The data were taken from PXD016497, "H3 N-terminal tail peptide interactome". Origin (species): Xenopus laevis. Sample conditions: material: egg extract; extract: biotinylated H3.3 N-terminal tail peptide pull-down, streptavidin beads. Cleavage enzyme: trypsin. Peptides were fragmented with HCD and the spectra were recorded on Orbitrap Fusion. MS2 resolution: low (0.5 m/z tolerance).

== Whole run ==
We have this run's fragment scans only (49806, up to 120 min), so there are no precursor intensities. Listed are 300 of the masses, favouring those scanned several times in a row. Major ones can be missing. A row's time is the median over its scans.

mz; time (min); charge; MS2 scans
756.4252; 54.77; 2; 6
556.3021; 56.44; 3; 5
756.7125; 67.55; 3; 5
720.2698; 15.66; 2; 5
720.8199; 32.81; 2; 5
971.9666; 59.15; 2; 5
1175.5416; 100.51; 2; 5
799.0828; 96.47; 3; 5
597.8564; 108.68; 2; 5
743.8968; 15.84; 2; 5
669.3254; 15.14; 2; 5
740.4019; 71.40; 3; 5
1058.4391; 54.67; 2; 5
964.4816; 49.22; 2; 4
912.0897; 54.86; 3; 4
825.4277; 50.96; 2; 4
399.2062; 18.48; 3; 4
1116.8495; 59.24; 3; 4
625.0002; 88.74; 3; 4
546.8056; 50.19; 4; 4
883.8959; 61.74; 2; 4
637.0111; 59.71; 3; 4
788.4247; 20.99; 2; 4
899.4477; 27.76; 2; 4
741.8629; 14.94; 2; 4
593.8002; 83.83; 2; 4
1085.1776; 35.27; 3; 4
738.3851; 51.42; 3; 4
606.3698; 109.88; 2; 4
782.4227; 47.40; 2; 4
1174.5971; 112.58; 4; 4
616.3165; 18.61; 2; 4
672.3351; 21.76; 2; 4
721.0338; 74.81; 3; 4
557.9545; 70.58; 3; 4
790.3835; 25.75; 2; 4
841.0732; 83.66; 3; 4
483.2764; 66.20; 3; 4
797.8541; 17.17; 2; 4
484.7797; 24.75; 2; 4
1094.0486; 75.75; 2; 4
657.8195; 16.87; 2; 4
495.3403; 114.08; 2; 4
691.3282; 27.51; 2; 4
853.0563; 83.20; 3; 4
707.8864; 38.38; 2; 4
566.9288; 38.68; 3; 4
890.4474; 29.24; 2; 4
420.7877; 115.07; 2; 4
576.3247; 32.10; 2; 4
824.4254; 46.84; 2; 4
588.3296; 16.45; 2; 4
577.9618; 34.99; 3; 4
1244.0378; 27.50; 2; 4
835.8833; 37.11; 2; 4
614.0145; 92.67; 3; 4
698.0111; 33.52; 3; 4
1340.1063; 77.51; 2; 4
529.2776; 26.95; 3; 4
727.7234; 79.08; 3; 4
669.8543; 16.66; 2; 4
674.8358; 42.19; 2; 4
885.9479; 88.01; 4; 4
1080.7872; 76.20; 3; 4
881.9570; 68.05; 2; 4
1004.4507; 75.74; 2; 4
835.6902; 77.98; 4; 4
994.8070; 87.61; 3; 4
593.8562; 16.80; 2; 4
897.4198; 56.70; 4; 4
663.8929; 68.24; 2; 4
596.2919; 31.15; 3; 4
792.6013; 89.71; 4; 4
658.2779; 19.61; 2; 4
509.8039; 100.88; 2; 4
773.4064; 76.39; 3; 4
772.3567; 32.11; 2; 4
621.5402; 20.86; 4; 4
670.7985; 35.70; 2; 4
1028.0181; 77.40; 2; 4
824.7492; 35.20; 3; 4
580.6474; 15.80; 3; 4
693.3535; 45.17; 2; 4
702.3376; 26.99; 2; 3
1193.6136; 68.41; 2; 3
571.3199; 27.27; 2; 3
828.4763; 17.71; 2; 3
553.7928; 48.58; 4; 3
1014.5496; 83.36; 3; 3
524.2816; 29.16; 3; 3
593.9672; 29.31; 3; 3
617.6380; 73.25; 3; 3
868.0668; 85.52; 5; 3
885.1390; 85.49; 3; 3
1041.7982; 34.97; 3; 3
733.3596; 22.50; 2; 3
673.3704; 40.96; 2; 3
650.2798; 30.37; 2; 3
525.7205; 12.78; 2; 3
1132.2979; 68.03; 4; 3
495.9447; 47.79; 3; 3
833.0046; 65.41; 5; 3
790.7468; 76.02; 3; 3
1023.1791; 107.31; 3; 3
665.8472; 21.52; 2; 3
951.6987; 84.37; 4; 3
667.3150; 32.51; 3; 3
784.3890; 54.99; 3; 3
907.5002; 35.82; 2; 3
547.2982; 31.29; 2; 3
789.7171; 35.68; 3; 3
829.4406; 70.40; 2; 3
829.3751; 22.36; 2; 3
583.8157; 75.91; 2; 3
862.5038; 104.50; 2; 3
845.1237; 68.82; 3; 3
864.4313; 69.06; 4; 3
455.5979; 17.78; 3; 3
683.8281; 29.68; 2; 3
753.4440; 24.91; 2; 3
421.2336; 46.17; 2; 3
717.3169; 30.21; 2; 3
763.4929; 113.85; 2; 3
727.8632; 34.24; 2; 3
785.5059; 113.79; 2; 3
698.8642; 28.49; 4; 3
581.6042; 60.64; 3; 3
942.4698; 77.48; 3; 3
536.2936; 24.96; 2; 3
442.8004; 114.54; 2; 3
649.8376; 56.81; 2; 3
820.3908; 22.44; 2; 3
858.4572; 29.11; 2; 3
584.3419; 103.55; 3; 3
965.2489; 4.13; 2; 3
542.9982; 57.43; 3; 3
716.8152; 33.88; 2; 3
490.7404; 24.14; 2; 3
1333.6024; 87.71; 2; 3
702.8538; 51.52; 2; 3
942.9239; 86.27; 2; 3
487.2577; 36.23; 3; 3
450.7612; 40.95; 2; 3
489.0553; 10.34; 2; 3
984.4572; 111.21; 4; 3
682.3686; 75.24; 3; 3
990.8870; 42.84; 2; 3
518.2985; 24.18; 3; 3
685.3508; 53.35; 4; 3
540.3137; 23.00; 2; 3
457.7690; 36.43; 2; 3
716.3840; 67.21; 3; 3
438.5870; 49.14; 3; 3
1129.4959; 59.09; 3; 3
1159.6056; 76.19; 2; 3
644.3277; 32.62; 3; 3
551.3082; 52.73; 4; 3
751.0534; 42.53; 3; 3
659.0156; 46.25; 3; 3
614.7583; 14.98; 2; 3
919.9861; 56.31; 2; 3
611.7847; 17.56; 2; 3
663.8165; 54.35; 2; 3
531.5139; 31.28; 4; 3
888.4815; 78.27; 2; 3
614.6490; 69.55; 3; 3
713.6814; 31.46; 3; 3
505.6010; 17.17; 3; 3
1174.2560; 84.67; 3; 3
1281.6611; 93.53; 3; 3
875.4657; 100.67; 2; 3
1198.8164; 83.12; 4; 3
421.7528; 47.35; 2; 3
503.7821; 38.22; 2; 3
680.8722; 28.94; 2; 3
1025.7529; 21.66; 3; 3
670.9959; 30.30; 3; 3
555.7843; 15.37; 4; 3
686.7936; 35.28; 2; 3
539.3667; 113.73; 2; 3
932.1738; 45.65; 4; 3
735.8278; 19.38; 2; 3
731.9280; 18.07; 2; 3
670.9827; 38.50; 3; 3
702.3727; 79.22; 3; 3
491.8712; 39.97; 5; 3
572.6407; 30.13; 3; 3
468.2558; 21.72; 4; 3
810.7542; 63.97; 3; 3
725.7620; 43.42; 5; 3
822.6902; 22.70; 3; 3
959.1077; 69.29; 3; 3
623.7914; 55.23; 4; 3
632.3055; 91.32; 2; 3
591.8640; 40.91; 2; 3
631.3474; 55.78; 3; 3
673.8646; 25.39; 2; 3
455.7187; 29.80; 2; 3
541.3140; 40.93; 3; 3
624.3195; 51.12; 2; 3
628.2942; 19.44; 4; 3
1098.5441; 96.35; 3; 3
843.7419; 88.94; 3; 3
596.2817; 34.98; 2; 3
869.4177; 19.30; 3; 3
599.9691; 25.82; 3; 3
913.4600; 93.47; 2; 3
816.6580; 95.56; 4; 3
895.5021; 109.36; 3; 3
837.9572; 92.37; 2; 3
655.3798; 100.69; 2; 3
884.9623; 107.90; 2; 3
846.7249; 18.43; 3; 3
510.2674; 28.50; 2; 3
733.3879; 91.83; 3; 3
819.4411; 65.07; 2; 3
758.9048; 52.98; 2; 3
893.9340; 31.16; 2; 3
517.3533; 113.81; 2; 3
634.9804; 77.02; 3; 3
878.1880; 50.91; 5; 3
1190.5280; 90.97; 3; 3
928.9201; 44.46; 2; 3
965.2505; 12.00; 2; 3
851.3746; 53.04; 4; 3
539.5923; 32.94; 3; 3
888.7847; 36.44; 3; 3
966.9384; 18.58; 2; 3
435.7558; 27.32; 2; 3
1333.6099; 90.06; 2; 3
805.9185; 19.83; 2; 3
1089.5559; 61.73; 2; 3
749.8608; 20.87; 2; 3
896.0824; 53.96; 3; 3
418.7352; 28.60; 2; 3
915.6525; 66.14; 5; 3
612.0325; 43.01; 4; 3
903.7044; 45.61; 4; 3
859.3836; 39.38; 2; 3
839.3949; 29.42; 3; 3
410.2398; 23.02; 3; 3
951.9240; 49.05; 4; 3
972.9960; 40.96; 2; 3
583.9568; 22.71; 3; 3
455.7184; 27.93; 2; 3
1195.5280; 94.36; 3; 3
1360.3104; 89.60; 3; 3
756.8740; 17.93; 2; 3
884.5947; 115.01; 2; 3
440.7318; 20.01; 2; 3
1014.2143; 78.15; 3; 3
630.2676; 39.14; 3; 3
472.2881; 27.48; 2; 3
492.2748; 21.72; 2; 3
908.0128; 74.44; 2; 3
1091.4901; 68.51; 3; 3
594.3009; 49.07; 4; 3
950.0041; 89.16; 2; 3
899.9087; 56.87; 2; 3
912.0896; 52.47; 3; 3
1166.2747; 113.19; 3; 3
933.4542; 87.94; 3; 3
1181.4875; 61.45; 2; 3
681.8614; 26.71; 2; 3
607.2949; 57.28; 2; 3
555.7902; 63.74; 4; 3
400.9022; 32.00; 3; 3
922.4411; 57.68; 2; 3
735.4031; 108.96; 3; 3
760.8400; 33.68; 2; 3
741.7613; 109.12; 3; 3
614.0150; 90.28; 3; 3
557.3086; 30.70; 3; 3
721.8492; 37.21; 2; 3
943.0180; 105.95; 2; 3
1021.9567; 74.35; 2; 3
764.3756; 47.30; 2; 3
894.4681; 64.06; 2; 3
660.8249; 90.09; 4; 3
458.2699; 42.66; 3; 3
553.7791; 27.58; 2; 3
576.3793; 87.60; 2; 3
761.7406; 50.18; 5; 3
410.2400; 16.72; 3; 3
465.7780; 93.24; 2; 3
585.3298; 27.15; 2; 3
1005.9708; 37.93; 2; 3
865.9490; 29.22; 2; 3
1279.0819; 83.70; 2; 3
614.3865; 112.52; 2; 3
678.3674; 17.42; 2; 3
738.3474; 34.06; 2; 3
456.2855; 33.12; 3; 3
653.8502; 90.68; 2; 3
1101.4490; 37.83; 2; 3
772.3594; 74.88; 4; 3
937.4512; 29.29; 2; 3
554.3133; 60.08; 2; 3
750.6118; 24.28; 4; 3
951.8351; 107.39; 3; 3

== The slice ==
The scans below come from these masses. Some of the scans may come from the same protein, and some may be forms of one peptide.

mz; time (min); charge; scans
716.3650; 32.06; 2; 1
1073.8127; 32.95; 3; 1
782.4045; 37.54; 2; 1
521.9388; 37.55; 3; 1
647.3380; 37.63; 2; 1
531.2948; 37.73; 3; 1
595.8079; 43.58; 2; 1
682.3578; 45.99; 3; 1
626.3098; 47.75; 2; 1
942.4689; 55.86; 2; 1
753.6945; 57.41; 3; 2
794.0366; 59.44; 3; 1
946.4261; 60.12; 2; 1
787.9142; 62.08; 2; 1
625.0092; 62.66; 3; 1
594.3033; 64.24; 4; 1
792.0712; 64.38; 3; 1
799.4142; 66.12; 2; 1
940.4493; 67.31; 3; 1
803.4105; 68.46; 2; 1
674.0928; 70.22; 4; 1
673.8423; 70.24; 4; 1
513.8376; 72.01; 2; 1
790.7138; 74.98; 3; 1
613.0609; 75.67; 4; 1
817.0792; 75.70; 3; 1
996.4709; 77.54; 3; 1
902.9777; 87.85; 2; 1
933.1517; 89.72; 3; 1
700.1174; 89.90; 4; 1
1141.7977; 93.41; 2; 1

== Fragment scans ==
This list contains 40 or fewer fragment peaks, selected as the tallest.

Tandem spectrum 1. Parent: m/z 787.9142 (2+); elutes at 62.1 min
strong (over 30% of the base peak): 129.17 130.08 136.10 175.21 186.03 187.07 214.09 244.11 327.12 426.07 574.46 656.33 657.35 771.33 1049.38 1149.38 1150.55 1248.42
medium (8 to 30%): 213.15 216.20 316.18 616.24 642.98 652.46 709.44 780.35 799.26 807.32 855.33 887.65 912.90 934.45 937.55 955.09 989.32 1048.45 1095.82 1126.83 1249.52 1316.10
Explained peaks: y1 175.21; y6 656.33; y7 771.33; y8 934.45; y9 1048.45; y10 1149.38; y11 1248.42; b2 214.09; b3 327.12; b4 426.07; a2 186.03; Imm-Y 136.10; y6 iso1 657.35; y10 iso1 1150.55; y11 iso1 1249.52
Best hit: NVLVTNYDPAELAR - 99%
Protein: 2'-deoxynucleoside 5'-phosphate N-hydrolase 1 (LOC108716560, A0A8J0VFD4)

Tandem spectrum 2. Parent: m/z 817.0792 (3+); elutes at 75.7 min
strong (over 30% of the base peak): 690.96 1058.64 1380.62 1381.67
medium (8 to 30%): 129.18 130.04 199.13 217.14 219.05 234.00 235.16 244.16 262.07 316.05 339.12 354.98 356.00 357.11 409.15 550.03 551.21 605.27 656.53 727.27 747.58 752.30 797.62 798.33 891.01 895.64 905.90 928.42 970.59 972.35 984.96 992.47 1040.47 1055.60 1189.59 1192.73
Explained peaks: y9 1040.47; y12 1380.62; y12^2 690.96; y13^2 747.58; y17^2 984.96; y18^2 1058.64; b2 235.16; y1-H2O 129.18; b2-H2O 217.14; b3-H2O 316.05; y7-NH3 or y14^2 798.33; y16^2 or a8 928.42; y12 iso1 1381.67
Best hit: FSVFNFLTIPENPKPHESSMK - 90%
Protein: G-patch domain-containing protein (gpatch1.L, A0A974D322)

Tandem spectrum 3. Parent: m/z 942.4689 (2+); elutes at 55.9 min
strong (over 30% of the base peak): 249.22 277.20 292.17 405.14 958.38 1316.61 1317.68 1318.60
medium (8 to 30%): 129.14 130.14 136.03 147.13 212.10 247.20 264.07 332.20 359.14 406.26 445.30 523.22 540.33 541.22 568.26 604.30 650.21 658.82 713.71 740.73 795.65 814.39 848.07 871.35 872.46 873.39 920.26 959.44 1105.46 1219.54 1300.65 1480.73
Explained peaks: y1 147.13; y3 332.20; y4 445.30; y8 814.39; y9 871.35; y10 958.38; y11 1105.46; y12 1219.54; y13 1316.61; y13^2 658.82; b2 277.20; b3 405.14; b4 568.26; y1-H2O 129.14; a2 249.22; a4 540.33; Imm-Y 136.03; b3 iso1 406.26; y10 iso1 959.44; y13 iso1 1317.68
Best hit: LYQYPNFSGPNSALANK - 99%
Protein: Eukaryotic translation initiation factor 2A (eif2a, Q7ZY11)

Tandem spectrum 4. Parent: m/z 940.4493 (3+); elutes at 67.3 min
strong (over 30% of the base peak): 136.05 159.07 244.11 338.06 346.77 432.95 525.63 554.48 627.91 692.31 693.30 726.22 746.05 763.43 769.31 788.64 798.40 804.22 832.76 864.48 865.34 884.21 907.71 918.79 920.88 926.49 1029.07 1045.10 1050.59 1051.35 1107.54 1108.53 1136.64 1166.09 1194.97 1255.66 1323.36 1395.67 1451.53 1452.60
Explained peaks: y2 338.06; y5 692.31; y5^2 346.77; y6 763.43; y7 864.48; y7^2 432.95; y8 1050.59; y9 1107.54; y9^2 554.48; y10^2 627.91; b13 1451.53; b13^2 726.22; Imm-Y 136.05; Imm-W 159.07; y7 iso1 865.34; y9 iso1 1108.53
Best hit: YDTVLREEESGDGLFGWTAPKEYR picked at isotope +1 - 90%
Protein: G-patch domain-containing protein (gpatch1.L, A0A974D322)

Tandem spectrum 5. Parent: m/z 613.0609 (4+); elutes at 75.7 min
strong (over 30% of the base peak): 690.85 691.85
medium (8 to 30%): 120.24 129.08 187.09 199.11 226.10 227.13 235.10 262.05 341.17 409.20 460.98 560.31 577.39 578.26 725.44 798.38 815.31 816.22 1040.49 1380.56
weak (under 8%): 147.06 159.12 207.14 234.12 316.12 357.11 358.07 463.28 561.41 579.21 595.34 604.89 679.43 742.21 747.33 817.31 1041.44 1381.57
Same neutral mass as scan 2, at another charge and at about the same time. Shared peaks include that scan's b2, y9, y12, y12^2 and y13^2.
Explained peaks: y1 147.06; y7 815.31; y9 1040.49; y12 1380.56; y12^2 690.85; y12^3 460.98; y13^2 747.33; b2 235.10; b5 595.34; b6 742.21; y1-H2O 129.08; b3-H2O 316.12; b4-H2O 463.28; a2 207.14; b5-NH3 or y10^2 578.26; y14^2 or y7-NH3 798.38; y7 iso1 816.22; y9 iso1 1041.44; y12 iso1 1381.57
Best hit: FSVFNFLTIPENPKPHESSMK - 99%
Protein: G-patch domain-containing protein (gpatch1.L, A0A974D322)

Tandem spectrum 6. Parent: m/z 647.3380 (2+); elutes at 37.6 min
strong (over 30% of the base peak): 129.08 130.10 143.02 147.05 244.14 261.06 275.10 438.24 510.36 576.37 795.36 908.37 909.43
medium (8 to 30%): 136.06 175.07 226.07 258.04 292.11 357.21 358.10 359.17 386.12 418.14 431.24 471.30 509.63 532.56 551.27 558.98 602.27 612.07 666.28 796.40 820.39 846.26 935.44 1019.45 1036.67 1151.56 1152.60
Explained peaks: y1 147.05; y2 275.10; y3 438.24; y4 551.27; y5 666.28; y6 795.36; y7 908.37; y8 1036.67; y9 1151.56; y9^2 576.37; y10^2 612.07; b2 143.02; b3 258.04; b4 386.12; b9 1019.45; y1-H2O 129.08; a4 358.10; Imm-Y 136.06; y6 iso1 796.40
Best hit: AADQLEDIYKK - 99%
Protein: Large ribosomal subunit protein uL18B (rpl5-b, P15126)

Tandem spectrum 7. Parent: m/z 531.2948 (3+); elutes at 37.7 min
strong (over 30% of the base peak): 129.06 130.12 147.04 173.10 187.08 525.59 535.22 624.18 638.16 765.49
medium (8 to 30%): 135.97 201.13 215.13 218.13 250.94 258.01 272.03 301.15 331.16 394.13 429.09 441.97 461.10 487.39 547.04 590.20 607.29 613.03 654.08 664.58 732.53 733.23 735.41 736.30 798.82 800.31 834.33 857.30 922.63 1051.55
Explained peaks: y1 147.04; y2 218.13; y3 331.16; y5 607.29; y6 735.41; y7 834.33; y13^2 732.53; b4^2 215.13; b8 857.30; y1-H2O 129.06; y2-NH3 201.13; y5-NH3 590.20; a3 or b5^2 272.03; b4 or b8^2 429.09; y6 iso1 736.30
Best hit: KGNEIESVKEFLAK - 99%
Protein: cAMP-dependent protein kinase (Q90WN2)

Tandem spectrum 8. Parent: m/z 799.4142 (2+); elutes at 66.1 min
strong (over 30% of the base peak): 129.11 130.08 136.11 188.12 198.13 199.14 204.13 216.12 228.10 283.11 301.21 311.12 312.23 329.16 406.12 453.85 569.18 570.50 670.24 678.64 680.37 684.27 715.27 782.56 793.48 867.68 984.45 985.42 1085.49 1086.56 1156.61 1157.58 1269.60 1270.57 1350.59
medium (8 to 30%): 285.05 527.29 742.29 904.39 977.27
Explained peaks: y2 204.13; y4 406.12; y5 569.18; y6 670.24; y8 984.45; y9 1085.49; y10 1156.61; y11 1269.60; y13^2 742.29; b2 216.12; b3 329.16; y1-H2O 129.11; b2-H2O 198.13; b2-NH3 199.14; b3-H2O 311.12; a2 188.12; a3 301.21; Imm-Y 136.11; y8 iso1 985.42; y9 iso1 1086.56; y10 iso1 1157.58; y11 iso1 1270.57
Best hit: NTILATWQTYTTGK - 99%
Protein: Eukaryotic translation initiation factor 2A (eif2a, Q7ZY11)

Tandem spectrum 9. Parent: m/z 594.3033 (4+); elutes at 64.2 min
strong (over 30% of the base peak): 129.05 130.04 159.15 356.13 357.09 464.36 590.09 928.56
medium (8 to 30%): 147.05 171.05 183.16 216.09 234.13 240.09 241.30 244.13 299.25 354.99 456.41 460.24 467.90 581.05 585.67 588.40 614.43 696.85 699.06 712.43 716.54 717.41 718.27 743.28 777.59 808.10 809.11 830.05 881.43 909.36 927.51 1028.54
Explained peaks: y1 147.05; y2 234.13; y4 460.24; y5 588.40; y6 717.41; y8 927.51; y8^2 464.36; y9 1028.54; y14^2 808.10; b2 216.09; y1-H2O 129.05; b6-NH3 743.28; parent-H2O^4 590.09; Imm-W 159.15
Best hit: QSTWEKPDDMKTPIEQLLSK - 99%
Protein: Pre-mRNA-processing factor 40 homolog A (prpf40a.L, A0A8J1LU25)

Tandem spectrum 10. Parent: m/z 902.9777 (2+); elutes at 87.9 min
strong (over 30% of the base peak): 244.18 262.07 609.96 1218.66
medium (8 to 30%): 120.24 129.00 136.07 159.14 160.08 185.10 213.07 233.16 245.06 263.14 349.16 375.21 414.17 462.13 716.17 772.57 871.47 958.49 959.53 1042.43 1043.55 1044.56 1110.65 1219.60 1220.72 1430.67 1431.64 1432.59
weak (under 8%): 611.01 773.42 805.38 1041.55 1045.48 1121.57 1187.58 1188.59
Explained peaks: y2 244.18; y4 414.17; y9 871.47; y10 958.49; y11 1121.57; y12 1218.66; y12^2 609.96; y14 1430.67; y14^2 716.17; y15^2 772.57; b2 262.07; b3 375.21; y1-H2O 129.00; b14-NH3 1431.64; Imm-Y 136.07; y10 iso1 959.53; y12 iso1 1219.60; b14-NH3 iso1 1432.59
Best hit: FNIPDPYSGSTLVGLPK - 99%
Protein: G-patch domain-containing protein (gpatch1.L, A0A974D322)

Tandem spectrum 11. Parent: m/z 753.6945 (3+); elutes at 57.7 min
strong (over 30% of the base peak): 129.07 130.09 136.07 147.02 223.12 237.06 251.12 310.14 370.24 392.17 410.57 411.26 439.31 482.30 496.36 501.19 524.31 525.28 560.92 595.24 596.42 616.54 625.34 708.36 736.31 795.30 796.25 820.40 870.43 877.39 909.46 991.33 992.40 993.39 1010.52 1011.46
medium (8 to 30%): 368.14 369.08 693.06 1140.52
Explained peaks: y1 147.02; y2 310.14; y4 482.30; y5 595.24; y6 708.36; y7 795.30; y8 909.46; y9 1010.52; b2 251.12; b4 501.19; b7 820.40; b7^2 410.57; b8 877.39; b8^2 439.31; b9 991.33; b9^2 496.36; b10^2 560.92; b11^2 625.34; y1-H2O 129.07; b10-H2O^3 368.14; a2 223.12; Imm-Y 136.07; y5 iso1 596.42; y9 iso1 1011.46
Best hit: HIHLFGDGNEETNSLLGDYK - 99%
Protein: G-patch domain-containing protein (gpatch1.L, A0A974D322)

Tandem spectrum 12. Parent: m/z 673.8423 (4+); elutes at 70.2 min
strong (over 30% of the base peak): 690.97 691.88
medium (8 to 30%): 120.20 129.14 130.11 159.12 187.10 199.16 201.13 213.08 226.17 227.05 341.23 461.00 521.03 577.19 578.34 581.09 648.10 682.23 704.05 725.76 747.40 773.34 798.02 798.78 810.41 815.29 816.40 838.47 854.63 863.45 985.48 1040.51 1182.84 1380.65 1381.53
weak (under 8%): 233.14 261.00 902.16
Against scan 2, this peptide measures about 243.12 Da heavier. The peaks in common include scan 2's y9, y12, y12^2 and y13^2.
Explained peaks: y5 581.09; y7 815.29; y9 1040.51; y9^2 521.03; y12 1380.65; y12^2 690.97; y13^2 747.40; y14^2 798.02; y15^2 854.63; b5 577.19; b7 838.47; b8 985.48; y1-H2O 129.14; y2-NH3 261.00; b2-H2O 226.17; b11-H2O^2 648.10; a7 810.41; b2-NH3 or y4^2 227.05; y12^3 or b4-NH3 461.00; Imm-F 120.20; y7 iso1 816.40; y12 iso1 1381.53
Best hit: DKFSVFNFLTIPENPKPHESSMK - 90%
Protein: G-patch domain-containing protein (gpatch1.L, A0A974D322)

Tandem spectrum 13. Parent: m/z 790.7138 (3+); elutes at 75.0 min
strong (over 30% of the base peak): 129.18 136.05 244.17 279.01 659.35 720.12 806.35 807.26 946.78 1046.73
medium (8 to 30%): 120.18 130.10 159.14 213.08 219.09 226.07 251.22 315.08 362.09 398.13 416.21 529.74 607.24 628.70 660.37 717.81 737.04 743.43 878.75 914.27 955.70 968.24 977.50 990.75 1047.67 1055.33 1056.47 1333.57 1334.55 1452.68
Explained peaks: y2 244.17; y3 315.08; y4 416.21; y6 659.35; y7 806.35; y17^2 946.78; y19^2 1046.73; b2 279.01; y1-H2O 129.18; y2-H2O 226.07; y4-H2O 398.13; b3-H2O 362.09; a2 251.22; b13-NH3^2 or b13-H2O^2 717.81; b19-H2O^2 or b19-NH3^2 1055.33; Imm-F 120.18; Imm-Y 136.05; Imm-W 159.14; y6 iso1 660.37; y7 iso1 807.26
Best hit: YDTVLREEESGDGLFGWTAPK - 90%
Protein: G-patch domain-containing protein (gpatch1.L, A0A974D322)

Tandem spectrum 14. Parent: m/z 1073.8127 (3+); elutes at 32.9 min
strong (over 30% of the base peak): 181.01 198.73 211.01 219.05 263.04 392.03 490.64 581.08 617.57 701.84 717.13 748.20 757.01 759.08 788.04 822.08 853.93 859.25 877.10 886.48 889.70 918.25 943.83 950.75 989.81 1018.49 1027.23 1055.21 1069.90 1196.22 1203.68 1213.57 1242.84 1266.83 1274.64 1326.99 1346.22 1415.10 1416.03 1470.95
Explained peaks: y6 717.13; y11 1203.68; y12 1274.64; y14 1470.95; y27^2 1415.10; y27^3 943.83; b2 263.04; b3 392.03; b27^2 1416.03
Best hit: M[+15.9949]DEPAESDSTNVQNNTPVAVNTGDPETDKK - 60%
Protein: Eukaryotic translation initiation factor 2A (eif2a, Q7ZY11), if the peptide is right

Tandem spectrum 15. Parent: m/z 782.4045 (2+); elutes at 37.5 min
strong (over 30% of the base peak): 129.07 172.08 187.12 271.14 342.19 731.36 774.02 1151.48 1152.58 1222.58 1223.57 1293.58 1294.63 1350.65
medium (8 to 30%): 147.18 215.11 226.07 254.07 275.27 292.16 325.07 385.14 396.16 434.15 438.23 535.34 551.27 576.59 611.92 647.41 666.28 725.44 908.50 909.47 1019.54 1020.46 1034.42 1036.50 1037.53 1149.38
Compared with scan 6, this peptide measures about 270.13 Da heavier. Shared peaks include that scan's y3, y4, y5, y7, y8, y9, y9^2 and y10^2.
Explained peaks: y1 147.18; y2 275.27; y3 438.23; y4 551.27; y5 666.28; y7 908.50; y8 1036.50; y9 1151.48; y9^2 576.59; y10 1222.58; y10^2 611.92; y11 1293.58; y11^2 647.41; y13^2 725.44; b2 172.08; b3 271.14; b4 342.19; y1-H2O 129.07; y8-NH3 1019.54; b3-NH3 254.07; b4-NH3 325.07; b5-NH3 396.16; a5 385.14; y7 iso1 909.47; y8 iso1 1037.53; y9 iso1 1152.58; y10 iso1 1223.57; y11 iso1 1294.63
Best hit: NGVAADQLEDIYKK - 99%
Protein: Large ribosomal subunit protein uL18B (rpl5-b, P15126)

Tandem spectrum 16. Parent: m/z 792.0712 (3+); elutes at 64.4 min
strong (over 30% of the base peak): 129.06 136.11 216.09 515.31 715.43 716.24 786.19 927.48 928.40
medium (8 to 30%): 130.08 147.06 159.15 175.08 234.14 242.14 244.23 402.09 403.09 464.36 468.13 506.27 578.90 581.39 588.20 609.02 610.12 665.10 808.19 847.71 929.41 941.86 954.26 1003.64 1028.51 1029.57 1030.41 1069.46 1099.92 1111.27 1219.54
Same neutral mass as scan 9, in a different charge state and at about the same time. Recurring here: scan 9's b2, y1, y2, y5, y8, y8^2, y9 and y14^2.
Explained peaks: y1 147.06; y2 234.14; y5 588.20; y8 927.48; y8^2 464.36; y9 1028.51; y10^2 578.90; y14^2 808.19; y17^2 1029.57; b2 216.09; y1-H2O 129.06; b9-H2O 1069.46; b12-H2O^2 715.43; parent-H2O^3 786.19; Imm-W 159.15; y8 iso1 928.40
Best hit: QSTWEKPDDMKTPIEQLLSK - 90%
Protein: Pre-mRNA-processing factor 40 homolog A (prpf40a.L, A0A8J1LU25)

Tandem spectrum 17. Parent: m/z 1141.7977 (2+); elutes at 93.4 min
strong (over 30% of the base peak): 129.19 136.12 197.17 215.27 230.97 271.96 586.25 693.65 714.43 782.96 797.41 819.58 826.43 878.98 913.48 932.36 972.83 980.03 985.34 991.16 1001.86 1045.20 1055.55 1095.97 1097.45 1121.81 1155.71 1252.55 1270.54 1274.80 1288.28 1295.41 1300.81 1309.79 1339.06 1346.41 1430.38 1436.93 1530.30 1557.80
Explained peaks: nothing assigned
Best hit: none found

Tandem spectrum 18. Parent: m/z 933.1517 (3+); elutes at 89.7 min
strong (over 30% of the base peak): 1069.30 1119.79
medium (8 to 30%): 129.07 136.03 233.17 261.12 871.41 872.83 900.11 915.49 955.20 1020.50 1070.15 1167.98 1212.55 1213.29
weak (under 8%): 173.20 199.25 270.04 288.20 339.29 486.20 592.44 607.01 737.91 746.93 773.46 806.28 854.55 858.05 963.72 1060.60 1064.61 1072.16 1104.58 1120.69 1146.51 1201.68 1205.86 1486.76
Explained peaks: y4^2 288.20; y12 1486.76; y16^2 900.11; y18^2 1020.50; y19^2 1069.30; y20^2 1119.79; y20^3 746.93; y22^2 1212.55; b2 261.12; y17-H2O^2 955.20; a2 233.17; b8 or y15^2 871.41
Best hit: EMLGETPLQGPASVLELLSEKDRER - 90%
Protein: G-patch domain-containing protein (gpatch1.L, A0A974D322)

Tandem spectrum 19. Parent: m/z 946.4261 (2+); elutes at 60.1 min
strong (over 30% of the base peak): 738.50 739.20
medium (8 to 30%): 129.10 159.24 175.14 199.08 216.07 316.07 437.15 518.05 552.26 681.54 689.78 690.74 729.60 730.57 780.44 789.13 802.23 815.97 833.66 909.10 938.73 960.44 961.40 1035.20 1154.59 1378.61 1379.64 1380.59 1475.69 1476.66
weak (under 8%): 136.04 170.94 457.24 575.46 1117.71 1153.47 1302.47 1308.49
Explained peaks: y1 175.14; y3 437.15; y4 552.26; y6 780.44; y10 1153.47; y12 1378.61; y12^2 689.78; y13 1475.69; y13^2 738.50; y14^2 789.13; b2 316.07; b6 739.20; y12 iso1 1379.64; y13 iso1 1476.66
Best hit: WETPPQNTASLDDFDR - 99%
Protein: cAMP-dependent protein kinase (Q90WN2)

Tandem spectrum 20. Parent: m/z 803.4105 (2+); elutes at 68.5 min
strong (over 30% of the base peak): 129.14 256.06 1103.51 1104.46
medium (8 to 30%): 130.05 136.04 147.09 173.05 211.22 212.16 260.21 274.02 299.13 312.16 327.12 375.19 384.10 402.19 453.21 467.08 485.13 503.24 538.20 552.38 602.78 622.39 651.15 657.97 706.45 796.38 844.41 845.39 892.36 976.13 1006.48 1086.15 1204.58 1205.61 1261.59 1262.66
Explained peaks: y1 147.09; y2 260.21; y3 375.19; y4 538.20; y5 651.15; y7 892.36; y8 1006.48; y9 1103.51; y9^2 552.38; y10 1204.58; y10^2 602.78; y11 1261.59; b2 173.05; b3 274.02; b5 402.19; b6 503.24; y1-H2O 129.14; y11-H2O^2 622.39; y12-H2O^2 657.97; b3-H2O 256.06; b4-H2O 327.12; b5-H2O 384.10; b6-H2O 485.13; Imm-Y 136.04; y9 iso1 1104.46; y10 iso1 1205.61; y11 iso1 1262.66
Best hit: DGTAGTPNLQLYDLK - 99%
Protein: Eukaryotic translation initiation factor 2A (eif2a, Q7ZY11)

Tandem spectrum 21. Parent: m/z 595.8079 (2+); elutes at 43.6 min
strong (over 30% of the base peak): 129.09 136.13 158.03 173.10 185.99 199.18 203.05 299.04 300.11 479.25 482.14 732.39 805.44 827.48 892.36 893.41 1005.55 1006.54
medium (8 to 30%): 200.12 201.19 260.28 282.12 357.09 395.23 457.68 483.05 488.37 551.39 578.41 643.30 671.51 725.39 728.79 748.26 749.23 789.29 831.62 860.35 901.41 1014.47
Explained peaks: y2 260.28; y4 488.37; y6 748.26; y7 805.44; y8 892.36; y9 1005.55; b2 185.99; b3 299.04; y1-H2O 129.09; b3-NH3 282.12; a2 158.03; y8 iso1 893.41; y9 iso1 1006.54
Best hit: NALSGEMVELK - 99%
Protein: Prostamide/prostaglandin F synthase (prxl2b, Q6AZG8)

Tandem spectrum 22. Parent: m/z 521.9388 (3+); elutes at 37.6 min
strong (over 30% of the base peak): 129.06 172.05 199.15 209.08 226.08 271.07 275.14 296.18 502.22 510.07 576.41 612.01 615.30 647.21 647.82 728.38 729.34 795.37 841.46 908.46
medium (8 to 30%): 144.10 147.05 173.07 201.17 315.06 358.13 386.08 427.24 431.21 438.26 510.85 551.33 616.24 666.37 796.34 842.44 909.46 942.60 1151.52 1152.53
Same neutral mass as scan 15, at another charge and at about the same time. Shared peaks include scan 15's y3, y4, y5, y7, y9, y9^2, y10^2 and y11^2.
Explained peaks: y1 147.05; y2 275.14; y3 438.26; y4 551.33; y5 666.37; y6 795.37; y7 908.46; y9 1151.52; y9^2 576.41; y10^2 612.01; y11^2 647.82; b2 172.05; b3 271.07; y1-H2O 129.06; a2 144.10; y6 iso1 796.34; y7 iso1 909.46; y9 iso1 1152.53
Best hit: NGVAADQLEDIYKK - 99%
Protein: Large ribosomal subunit protein uL18B (rpl5-b, P15126)

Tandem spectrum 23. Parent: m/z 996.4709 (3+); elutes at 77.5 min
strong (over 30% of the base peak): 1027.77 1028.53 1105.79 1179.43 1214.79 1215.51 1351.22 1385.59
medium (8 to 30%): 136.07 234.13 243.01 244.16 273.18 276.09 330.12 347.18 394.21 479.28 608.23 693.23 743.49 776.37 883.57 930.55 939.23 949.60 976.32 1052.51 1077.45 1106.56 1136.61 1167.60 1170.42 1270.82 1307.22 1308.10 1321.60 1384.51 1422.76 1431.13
Explained peaks: y2 234.13; y3 347.18; y7 776.37; y9 1052.51; y10 1167.60; y16^2 949.60; y18^2 1027.77; y19^2 1077.45; y20^2 1105.79; y21^2 1179.43; y22^2 1214.79; y24^2 1307.22; y3-NH3 330.12; Imm-Y 136.07
Best hit: VGMSGQAFGVGVLEEEDDDIYGRESLSK - 90%
Protein: G-patch domain-containing protein (gpatch1.L, A0A974D322)

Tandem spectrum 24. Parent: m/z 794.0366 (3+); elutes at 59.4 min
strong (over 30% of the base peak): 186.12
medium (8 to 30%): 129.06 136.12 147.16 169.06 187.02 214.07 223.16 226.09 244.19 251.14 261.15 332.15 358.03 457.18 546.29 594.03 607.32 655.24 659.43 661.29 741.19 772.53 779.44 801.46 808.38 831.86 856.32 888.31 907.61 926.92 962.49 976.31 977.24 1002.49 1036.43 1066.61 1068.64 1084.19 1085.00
Explained peaks: y1 147.16; y2 261.15; y3 332.15; y4^2 223.16; y5 546.29; y6 661.29; y7 808.38; y9 1036.43; y14^2 856.32; y18^2 1084.19; b2 214.07; y1-H2O 129.06; a2 186.12
Best hit: NVNNEVHFFENNNFDTIANK - 98%
Protein: Eukaryotic translation initiation factor 2A (eif2a, Q7ZY11)

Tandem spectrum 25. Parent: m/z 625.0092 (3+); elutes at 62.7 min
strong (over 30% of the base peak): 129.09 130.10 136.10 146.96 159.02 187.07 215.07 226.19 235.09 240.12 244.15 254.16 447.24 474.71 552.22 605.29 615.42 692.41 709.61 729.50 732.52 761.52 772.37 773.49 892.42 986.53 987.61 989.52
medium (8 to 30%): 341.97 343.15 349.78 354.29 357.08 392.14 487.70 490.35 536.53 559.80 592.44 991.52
Explained peaks: y1 146.96; y4 490.35; y6 732.52; y9^2 552.22; y12^2 729.50; b11^2 692.41; y1-H2O 129.09; Imm-W 159.02
Best hit: WTKPKELEELEVMIK - 90%
Protein: Pre-mRNA-processing factor 40 homolog A (prpf40a.L, A0A8J1LU25)

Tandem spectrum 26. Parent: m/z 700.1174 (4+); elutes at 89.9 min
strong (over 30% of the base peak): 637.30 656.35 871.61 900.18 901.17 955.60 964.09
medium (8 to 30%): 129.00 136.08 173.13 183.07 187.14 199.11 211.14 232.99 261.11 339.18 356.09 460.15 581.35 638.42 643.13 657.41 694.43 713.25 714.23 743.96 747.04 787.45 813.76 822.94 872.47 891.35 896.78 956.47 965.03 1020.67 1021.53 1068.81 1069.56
Same neutral mass as scan 18, in a different charge state and at about the same time. The peaks in common include scan 18's b2, y16^2, y18^2, y19^2 and y20^3.
Explained peaks: y3 460.15; y11^2 694.43; y12^2 743.96; y13^2 787.45; y14^2 822.94; y15^2 871.61; y16^2 900.18; y17^2 964.09; y18^2 1020.67; y19^2 1069.56; y19^3 713.25; y20^3 747.04; b2 261.11; b13^2 656.35; b3-H2O 356.09; a2 232.99; y17^3 or b6-H2O 643.13
Best hit: EMLGETPLQGPASVLELLSEKDRER - 99%
Protein: G-patch domain-containing protein (gpatch1.L, A0A974D322)

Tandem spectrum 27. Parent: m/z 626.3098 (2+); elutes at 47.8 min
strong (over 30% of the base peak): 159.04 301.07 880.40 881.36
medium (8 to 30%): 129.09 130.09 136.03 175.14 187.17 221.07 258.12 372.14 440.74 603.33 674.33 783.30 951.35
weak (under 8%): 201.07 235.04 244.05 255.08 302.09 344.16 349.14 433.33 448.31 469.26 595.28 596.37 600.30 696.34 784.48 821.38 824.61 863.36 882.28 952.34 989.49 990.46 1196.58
Explained peaks: y1 175.14; y3 349.14; y4 448.31; y5 595.28; y6 696.34; y7 783.30; y8 880.40; y8^2 440.74; y9 951.35; b3 301.07; b4 372.14; b5 469.26; b10 990.46; y2-H2O 244.05; y8-NH3 863.36; a4 344.16; Imm-W 159.04; y8 iso1 881.36; y9 iso1 952.34
Best hit: GGWAPSTFVSSR - 99%
Protein: G-patch domain-containing protein (gpatch1.L, A0A974D322)

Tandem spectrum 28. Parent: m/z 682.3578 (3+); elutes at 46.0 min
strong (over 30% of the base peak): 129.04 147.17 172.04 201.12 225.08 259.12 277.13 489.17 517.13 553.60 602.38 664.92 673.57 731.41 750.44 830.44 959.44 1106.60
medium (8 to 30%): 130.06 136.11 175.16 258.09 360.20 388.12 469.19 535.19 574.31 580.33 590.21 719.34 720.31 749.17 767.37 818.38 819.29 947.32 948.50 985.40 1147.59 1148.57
Explained peaks: y1 147.17; y5 590.21; y6 719.34; y6^2 360.20; y7 818.38; y8 947.32; y10 1147.59; y10^2 574.31; b2 225.08; b5^2 277.13; b7 767.37; b9 985.40; y1-H2O 129.04; b5-H2O 535.19
Best hit: SHLNTTLMSLEVEKDSLK - 99%
Protein: Huntingtin-interacting protein 1-related protein (XELAEV_18010617mg, A0A974DUG8)

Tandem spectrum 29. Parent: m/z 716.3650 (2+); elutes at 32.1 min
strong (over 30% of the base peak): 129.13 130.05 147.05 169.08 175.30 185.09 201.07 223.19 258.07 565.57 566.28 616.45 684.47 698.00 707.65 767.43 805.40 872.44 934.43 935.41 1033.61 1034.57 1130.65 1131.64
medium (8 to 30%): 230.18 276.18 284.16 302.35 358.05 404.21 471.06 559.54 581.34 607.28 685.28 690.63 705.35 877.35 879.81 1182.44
Explained peaks: y1 147.05; y2 276.18; y7 805.40; y8 934.43; y9 1033.61; y10 1130.65; y10^2 566.28; y11^2 616.45; b2 201.07; y1-H2O 129.13; y11-H2O^2 607.28; b3-H2O 284.16; parent-H2O^2 707.65; y8 iso1 935.41; y10 iso1 1131.64
Best hit: AETPVESTVIEEK - 99%
Protein: Pre-mRNA-processing factor 40 homolog A (prpf40a.L, A0A8J1LU25)

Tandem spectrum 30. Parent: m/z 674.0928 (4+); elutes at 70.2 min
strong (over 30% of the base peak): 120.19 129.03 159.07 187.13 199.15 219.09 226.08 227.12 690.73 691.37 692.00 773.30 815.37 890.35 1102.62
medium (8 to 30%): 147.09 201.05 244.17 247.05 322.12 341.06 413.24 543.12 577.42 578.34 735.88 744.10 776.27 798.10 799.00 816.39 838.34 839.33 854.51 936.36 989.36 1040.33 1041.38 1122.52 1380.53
Explained peaks: y1 147.09; y7 815.37; y9 1040.33; y12 1380.53; y12^2 690.73; y14^2 798.10; y15^2 854.51; b2 244.17; b5 577.42; b7 838.34; y1-H2O 129.03; b2-H2O 226.08; Imm-F 120.19; y7 iso1 816.39; y9 iso1 1041.38
Best hit: DKFSVFNFLTIPENPKPHESSMK picked at isotope +1 - 90%
Protein: G-patch domain-containing protein (gpatch1.L, A0A974D322)

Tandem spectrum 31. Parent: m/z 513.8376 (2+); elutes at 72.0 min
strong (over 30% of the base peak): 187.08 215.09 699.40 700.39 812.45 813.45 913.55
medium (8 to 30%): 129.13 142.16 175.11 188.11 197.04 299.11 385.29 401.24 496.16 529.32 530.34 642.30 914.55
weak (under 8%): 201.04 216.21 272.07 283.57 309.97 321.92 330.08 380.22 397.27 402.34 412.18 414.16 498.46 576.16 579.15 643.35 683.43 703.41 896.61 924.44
Explained peaks: y1 175.11; y3 401.24; y4 529.32; y5 642.30; y5^2 321.92; y6 699.40; y7 812.45; y8 913.55; b2 215.09; b4 385.29; b5 498.46; y8-NH3 896.61; b2-H2O 197.04; a2 187.08; y4 iso1 530.34; y5 iso1 643.35; y6 iso1 700.39; y7 iso1 813.45; y8 iso1 914.55
Best hit: ITIGIQLLR - 99%
Protein: G-patch domain-containing protein (gpatch1.L, A0A974D322)

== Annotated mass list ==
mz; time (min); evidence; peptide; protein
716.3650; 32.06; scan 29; AETPVESTVIEEK; prpf40a.L
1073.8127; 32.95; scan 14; M[+15.9949]DEPAESDSTNVQNNTPVAVNTGDPETDKK (uncertain); eif2a, if the peptide is right
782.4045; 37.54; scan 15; NGVAADQLEDIYKK; rpl5-b
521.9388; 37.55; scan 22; NGVAADQLEDIYKK; rpl5-b
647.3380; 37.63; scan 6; AADQLEDIYKK; rpl5-b
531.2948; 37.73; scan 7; KGNEIESVKEFLAK; cAMP-dependent protein kinase (Q90WN2)
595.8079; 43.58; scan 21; NALSGEMVELK; prxl2b
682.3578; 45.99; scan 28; SHLNTTLMSLEVEKDSLK; Huntingtin-interacting protein 1-related protein (A0A974DUG8)
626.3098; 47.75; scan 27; GGWAPSTFVSSR; gpatch1.L
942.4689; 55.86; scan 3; LYQYPNFSGPNSALANK; eif2a
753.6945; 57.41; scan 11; HIHLFGDGNEETNSLLGDYK; gpatch1.L
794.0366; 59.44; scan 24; NVNNEVHFFENNNFDTIANK; eif2a
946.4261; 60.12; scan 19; WETPPQNTASLDDFDR; cAMP-dependent protein kinase (Q90WN2)
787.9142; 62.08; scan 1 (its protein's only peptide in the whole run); NVLVTNYDPAELAR; 2'-deoxynucleoside 5'-phosphate N-hydrolase 1 (A0A8J0VFD4) (rests on one peptide)
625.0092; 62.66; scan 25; WTKPKELEELEVMIK; prpf40a.L
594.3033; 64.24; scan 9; QSTWEKPDDMKTPIEQLLSK; prpf40a.L
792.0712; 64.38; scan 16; QSTWEKPDDMKTPIEQLLSK; prpf40a.L
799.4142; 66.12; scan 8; NTILATWQTYTTGK; eif2a
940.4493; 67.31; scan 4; YDTVLREEESGDGLFGWTAPKEYR picked at isotope +1; gpatch1.L
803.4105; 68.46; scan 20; DGTAGTPNLQLYDLK; eif2a
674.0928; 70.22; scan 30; DKFSVFNFLTIPENPKPHESSMK picked at isotope +1; gpatch1.L
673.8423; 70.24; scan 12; DKFSVFNFLTIPENPKPHESSMK; gpatch1.L
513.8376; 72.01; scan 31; ITIGIQLLR; gpatch1.L
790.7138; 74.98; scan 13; YDTVLREEESGDGLFGWTAPK; gpatch1.L
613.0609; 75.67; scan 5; FSVFNFLTIPENPKPHESSMK; gpatch1.L
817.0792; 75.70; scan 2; FSVFNFLTIPENPKPHESSMK; gpatch1.L
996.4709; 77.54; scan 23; VGMSGQAFGVGVLEEEDDDIYGRESLSK; gpatch1.L
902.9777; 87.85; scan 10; FNIPDPYSGSTLVGLPK; gpatch1.L
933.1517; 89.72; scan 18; EMLGETPLQGPASVLELLSEKDRER; gpatch1.L
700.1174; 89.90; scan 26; EMLGETPLQGPASVLELLSEKDRER; gpatch1.L
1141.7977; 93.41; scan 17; unlabelled; -

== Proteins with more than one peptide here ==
- Scans 2, 4, 5, 10, 11, 12, 13, 18, 23, 26, 27, 30 and 31: 10 peptides of G-patch domain-containing protein (gpatch1.L, A0A974D322). These scans cover residues 69-80, 153-161, 254-273, 280-331, 424-448, 617-633 and 637-659 of its 917 residues.
- Scans 3, 8, 20 and 24: 4 peptides of Eukaryotic translation initiation factor 2A (eif2a, Q7ZY11). These scans cover residues 87-115, 147-166 and 202-218 of its 582 residues. Scan 14 may belong here too.
- Scans 6, 15 and 22: 2 peptides of Large ribosomal subunit protein uL18B (rpl5-b, P15126). These scans cover residues 229-242 of its 296 residues.
- Scans 7 and 19: 2 peptides of cAMP-dependent protein kinase (Q90WN2). These scans cover residues 8-21 and 30-45 of its 349 residues.
- Scans 9, 16, 25 and 29: 3 peptides of Pre-mRNA-processing factor 40 homolog A (prpf40a.L, A0A8J1LU25). These scans cover residues 174-193, 218-232 and 318-330 of its 920 residues.